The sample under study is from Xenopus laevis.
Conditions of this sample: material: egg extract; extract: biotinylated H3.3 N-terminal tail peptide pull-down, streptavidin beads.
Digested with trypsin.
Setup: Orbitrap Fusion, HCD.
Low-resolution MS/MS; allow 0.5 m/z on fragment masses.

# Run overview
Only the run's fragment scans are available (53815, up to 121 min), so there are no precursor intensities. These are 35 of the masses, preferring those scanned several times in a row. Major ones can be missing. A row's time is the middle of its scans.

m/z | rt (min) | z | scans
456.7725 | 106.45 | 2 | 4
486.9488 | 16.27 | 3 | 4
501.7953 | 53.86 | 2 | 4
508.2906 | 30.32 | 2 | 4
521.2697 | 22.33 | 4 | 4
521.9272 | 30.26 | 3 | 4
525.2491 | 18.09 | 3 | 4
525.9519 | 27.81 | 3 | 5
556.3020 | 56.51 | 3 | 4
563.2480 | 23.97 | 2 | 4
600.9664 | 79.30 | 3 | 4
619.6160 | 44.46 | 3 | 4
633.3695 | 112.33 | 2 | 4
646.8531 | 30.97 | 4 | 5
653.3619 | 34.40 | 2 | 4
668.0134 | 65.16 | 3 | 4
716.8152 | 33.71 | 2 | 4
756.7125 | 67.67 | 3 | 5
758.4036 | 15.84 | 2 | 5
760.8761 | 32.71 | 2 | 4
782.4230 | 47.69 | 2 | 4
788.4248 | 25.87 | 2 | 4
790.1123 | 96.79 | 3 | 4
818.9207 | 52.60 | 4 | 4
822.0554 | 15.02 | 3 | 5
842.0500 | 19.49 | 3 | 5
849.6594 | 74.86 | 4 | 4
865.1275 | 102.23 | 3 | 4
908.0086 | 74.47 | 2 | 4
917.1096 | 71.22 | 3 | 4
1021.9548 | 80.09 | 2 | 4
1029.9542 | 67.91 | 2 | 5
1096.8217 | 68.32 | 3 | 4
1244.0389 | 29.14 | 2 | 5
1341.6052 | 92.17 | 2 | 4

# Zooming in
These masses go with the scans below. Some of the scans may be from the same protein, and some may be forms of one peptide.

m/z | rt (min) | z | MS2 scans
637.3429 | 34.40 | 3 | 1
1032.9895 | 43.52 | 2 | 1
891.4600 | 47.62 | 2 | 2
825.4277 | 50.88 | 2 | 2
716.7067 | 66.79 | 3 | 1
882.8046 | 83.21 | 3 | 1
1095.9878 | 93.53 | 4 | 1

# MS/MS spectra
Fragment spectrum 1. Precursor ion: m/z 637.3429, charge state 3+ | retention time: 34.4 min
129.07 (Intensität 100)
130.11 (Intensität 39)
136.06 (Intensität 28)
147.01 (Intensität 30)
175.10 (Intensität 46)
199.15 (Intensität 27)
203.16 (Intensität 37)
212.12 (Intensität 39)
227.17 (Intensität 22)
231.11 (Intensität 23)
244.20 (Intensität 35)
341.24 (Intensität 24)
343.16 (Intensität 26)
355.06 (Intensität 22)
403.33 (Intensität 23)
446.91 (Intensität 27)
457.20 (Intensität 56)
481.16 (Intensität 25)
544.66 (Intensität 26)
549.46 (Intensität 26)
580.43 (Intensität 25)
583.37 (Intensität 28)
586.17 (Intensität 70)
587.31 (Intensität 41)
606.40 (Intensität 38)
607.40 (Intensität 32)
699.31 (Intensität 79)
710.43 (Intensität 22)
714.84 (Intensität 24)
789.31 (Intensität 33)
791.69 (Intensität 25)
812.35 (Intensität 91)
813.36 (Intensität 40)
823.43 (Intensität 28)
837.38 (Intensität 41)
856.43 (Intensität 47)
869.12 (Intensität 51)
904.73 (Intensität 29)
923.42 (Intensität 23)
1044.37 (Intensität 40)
Interpreted peaks: 175.10 -> y1 +R; 343.16 -> y3 +PA; 457.20 -> y4 +N; 586.17 -> y5 +E; 699.31 -> y6 +L; 812.35 -> y7 +L; 544.66 -> y9^2+ +FQ; 714.84 -> y12^2+ +EPN; 129.07 -> b2^2+ +KK; 355.06 -> b6^2+; 823.43 -> b7 +N; 606.40 -> b10^2+ +FQL; 923.42 -> y8-NH3; 403.33 -> b7-H2O^2+; 813.36 -> y7 M+1
Call: KKEPEPNFQLLENPAR (prob. 99%)

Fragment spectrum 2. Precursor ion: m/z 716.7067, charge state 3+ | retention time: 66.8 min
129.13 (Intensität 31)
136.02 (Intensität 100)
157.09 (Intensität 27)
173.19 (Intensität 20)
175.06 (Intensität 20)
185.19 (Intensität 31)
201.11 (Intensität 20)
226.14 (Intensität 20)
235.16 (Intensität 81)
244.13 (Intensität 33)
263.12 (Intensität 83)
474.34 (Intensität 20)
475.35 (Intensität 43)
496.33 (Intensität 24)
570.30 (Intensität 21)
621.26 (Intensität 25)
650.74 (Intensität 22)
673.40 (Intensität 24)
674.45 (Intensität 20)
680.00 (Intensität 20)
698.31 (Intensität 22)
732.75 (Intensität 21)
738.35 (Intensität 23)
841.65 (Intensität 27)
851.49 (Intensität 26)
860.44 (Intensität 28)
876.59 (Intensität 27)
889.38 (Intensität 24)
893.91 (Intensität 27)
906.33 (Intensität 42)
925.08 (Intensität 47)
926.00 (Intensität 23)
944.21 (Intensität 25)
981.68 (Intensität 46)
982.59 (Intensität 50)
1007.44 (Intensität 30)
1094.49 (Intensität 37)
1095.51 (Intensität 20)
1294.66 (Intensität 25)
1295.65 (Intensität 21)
Interpreted peaks: 175.06 -> y1 +R; 496.33 -> y4 +LAH; 738.35 -> y6 +EI; 981.68 -> y8 +QD; 1094.49 -> y9 +I; 1294.66 -> y11 +SI; 698.31 -> y12^2+ +T; 893.91 -> y15^2+ +YNN; 263.12 -> b2 +VY; 157.09 -> y1-H2O; 621.26 -> b5-H2O; 235.16 -> a2; 136.02 -> immonium Y; 1095.51 -> y9 M+1
Call: VYVYNNTSIIQDEILAHR (prob. 99%)

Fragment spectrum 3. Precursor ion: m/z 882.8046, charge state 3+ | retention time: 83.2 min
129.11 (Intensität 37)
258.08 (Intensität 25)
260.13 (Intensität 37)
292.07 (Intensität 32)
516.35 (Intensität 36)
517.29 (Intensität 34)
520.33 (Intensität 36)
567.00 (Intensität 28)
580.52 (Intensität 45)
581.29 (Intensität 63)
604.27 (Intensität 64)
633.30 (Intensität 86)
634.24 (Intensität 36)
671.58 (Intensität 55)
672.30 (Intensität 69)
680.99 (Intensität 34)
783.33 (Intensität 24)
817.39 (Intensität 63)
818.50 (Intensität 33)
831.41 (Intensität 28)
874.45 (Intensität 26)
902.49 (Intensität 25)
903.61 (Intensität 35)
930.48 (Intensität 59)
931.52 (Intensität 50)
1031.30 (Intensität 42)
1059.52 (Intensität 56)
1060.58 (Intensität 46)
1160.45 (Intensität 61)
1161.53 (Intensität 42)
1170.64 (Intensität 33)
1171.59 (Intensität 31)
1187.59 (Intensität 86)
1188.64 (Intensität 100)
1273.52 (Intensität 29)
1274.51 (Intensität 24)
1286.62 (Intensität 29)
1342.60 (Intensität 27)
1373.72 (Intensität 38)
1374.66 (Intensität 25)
Interpreted peaks: 260.13 -> y2 +LK; 517.29 -> y5 +SAV; 604.27 -> y6 +S; 817.39 -> y8 +NV; 930.48 -> y9 +L; 1059.52 -> y10 +E; 1187.59 -> y11 +Q; 1286.62 -> y12 +V; 1373.72 -> y13 +S; 292.07 -> b3 +PGH; 520.33 -> b5 +VE; 633.30 -> b6 +L; 831.41 -> b8 +PT; 902.49 -> b9 +A; 1031.30 -> b10 +E; 516.35 -> b10^2+; 1160.45 -> b11 +E; 1273.52 -> b12 +L; 680.99 -> b13^2+ +S; 129.11 -> y1-H2O; 1342.60 -> b13-H2O; 874.45 -> a9; 634.24 -> b6 M+1; 818.50 -> y8 M+1; 1060.58 -> y10 M+1; 1161.53 -> b11 M+1; 1274.51 -> b12 M+1; 1374.66 -> y13 M+1
Call: PGHVELPTAEELSVQELNVSSAVLK (prob. 99%)

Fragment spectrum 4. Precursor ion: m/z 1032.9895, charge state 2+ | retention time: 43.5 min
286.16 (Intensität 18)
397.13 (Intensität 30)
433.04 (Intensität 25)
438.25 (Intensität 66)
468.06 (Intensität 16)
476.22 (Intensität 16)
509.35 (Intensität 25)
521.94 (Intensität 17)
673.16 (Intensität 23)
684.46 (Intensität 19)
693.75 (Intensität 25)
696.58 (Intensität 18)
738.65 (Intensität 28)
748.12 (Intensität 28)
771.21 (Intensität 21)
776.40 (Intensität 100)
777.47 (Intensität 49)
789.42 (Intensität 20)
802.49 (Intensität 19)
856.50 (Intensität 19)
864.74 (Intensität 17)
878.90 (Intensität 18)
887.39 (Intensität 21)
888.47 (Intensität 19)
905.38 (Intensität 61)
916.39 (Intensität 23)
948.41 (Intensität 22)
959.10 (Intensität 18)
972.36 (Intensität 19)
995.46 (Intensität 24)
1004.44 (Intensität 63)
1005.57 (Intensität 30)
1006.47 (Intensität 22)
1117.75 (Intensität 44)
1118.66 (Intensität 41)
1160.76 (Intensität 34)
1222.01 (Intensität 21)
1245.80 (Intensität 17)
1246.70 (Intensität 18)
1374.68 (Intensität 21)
Interpreted peaks: 438.25 -> y4; 509.35 -> y5 +A; 776.40 -> y8 +PVA; 905.38 -> y9 +E; 1004.44 -> y10 +V; 1117.75 -> y11 +L; 1245.80 -> y12 +Q; 1374.68 -> y13 +E; 433.04 -> b4; 948.41 -> b8; 1160.76 -> b10 +LV; 887.39 -> y9-H2O; 286.16 -> b3-H2O; 673.16 -> b6-H2O; 777.47 -> y8 M+1; 1005.57 -> y10 M+1
Call: DTSEEEEQLVEPVAAHGPK (prob. 99%)

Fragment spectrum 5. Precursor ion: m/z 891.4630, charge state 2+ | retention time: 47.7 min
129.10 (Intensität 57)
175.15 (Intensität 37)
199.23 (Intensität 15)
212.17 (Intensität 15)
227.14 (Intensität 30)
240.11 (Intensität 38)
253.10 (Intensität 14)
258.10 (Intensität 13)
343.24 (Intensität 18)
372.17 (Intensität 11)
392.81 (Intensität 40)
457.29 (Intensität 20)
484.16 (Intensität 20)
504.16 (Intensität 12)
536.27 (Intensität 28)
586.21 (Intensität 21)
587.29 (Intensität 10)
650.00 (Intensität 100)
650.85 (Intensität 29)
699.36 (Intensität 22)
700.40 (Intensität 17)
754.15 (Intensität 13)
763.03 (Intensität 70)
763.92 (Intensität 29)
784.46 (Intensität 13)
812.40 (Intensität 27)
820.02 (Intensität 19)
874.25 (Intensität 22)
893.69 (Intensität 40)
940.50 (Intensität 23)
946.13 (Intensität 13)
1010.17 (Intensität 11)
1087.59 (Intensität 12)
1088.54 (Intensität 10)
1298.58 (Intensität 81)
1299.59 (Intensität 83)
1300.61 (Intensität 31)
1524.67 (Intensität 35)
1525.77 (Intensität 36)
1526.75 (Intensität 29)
Against scan 1, the neutral mass is about 128.10 Da lighter. The peaks in common include that scan's y1, y3, y4, y5, y6 and y7.
Interpreted peaks: 175.15 -> y1 +R; 343.24 -> y3 +PA; 457.29 -> y4 +N; 586.21 -> y5 +E; 699.36 -> y6 +L; 812.40 -> y7 +L; 940.50 -> y8 +Q; 1087.59 -> y9 +F; 1298.58 -> y11 +PN; 650.00 -> y11^2+; 1524.67 -> y13 +PE; 763.03 -> y13^2+; 258.10 -> b2 +KE; 484.16 -> b4 +PE; 240.11 -> b2-H2O; 587.29 -> y5 M+1; 1525.77 -> y13 M+1
Call: KEPEPNFQLLENPAR (prob. 99%)

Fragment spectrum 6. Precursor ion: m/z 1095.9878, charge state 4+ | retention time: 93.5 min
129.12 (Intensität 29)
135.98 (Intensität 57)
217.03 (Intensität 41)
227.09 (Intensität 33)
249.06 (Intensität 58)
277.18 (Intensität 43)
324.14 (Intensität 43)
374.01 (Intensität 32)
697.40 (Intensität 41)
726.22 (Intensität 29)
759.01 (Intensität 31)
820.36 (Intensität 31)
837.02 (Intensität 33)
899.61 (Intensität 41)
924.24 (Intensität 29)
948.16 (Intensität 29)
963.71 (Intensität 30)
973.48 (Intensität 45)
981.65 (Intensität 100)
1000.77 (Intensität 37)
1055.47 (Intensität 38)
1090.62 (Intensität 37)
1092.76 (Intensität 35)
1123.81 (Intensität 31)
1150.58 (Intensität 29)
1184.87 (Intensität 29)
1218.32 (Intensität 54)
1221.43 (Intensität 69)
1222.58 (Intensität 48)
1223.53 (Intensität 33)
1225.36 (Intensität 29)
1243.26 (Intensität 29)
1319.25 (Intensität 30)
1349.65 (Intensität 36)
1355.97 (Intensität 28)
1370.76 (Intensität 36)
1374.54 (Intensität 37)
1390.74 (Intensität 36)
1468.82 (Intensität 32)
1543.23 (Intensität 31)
Interpreted peaks: 249.06 -> y2 +DD; 1221.43 -> y10; 217.03 -> b2 +DT; 820.36 -> b7; 948.16 -> b8 +Q; 1243.26 -> b33^3+; 135.98 -> immonium Y; 1222.58 -> y10 M+1
Call: DTSEEEEQLVEPVAAHGPKIEEEEQEPEPPEPFEYIDD picked at isotope +1 (prob. 35%); or DTSEEEEQLVEPVAAHGPKIEEEEQ[+0.9840]EPEPPEPFEYIDD (prob. 5%)

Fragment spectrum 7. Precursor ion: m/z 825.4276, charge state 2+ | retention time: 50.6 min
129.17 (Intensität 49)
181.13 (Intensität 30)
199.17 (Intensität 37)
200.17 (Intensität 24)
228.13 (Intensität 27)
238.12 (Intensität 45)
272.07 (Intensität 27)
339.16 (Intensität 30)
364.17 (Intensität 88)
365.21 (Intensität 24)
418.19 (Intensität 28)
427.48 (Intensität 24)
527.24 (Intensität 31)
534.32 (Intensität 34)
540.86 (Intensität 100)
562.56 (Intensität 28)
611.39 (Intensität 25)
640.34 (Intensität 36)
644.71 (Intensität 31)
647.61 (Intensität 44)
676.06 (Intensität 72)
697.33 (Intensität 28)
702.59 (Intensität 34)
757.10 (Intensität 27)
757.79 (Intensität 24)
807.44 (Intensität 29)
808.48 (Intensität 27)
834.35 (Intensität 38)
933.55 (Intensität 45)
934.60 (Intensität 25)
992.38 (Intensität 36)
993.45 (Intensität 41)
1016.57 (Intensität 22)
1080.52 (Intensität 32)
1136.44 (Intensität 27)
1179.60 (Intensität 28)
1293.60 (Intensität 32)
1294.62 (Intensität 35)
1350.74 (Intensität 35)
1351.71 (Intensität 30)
Interpreted peaks: -
Call: not identified

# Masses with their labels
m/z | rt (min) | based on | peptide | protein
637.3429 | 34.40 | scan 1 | KKEPEPNFQLLENPAR | psmd1.L
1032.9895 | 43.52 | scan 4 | DTSEEEEQLVEPVAAHGPK | psmd1.L
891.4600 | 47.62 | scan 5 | KEPEPNFQLLENPAR | psmd1.L
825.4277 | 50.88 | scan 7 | unassigned | -
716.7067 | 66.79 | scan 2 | VYVYNNTSIIQDEILAHR | polr1c.L
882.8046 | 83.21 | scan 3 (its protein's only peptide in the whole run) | PGHVELPTAEELSVQELNVSSAVLK | ndufa8.L (rests on one peptide)
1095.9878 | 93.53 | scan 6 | DTSEEEEQLVEPVAAHGPKIEEEEQEPEPPEPFEYIDD picked at isotope +1 (only a guess) | psmd1.L, if the peptide is right

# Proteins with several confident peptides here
- Scans 1, 4 and 5: 3 peptides of 26S proteasome non-ATPase regulatory subunit 1 (psmd1.L, Q4V874). These scans cover residues 866-881 and 914-932 of its 951 residues. Scan 6 may belong here too.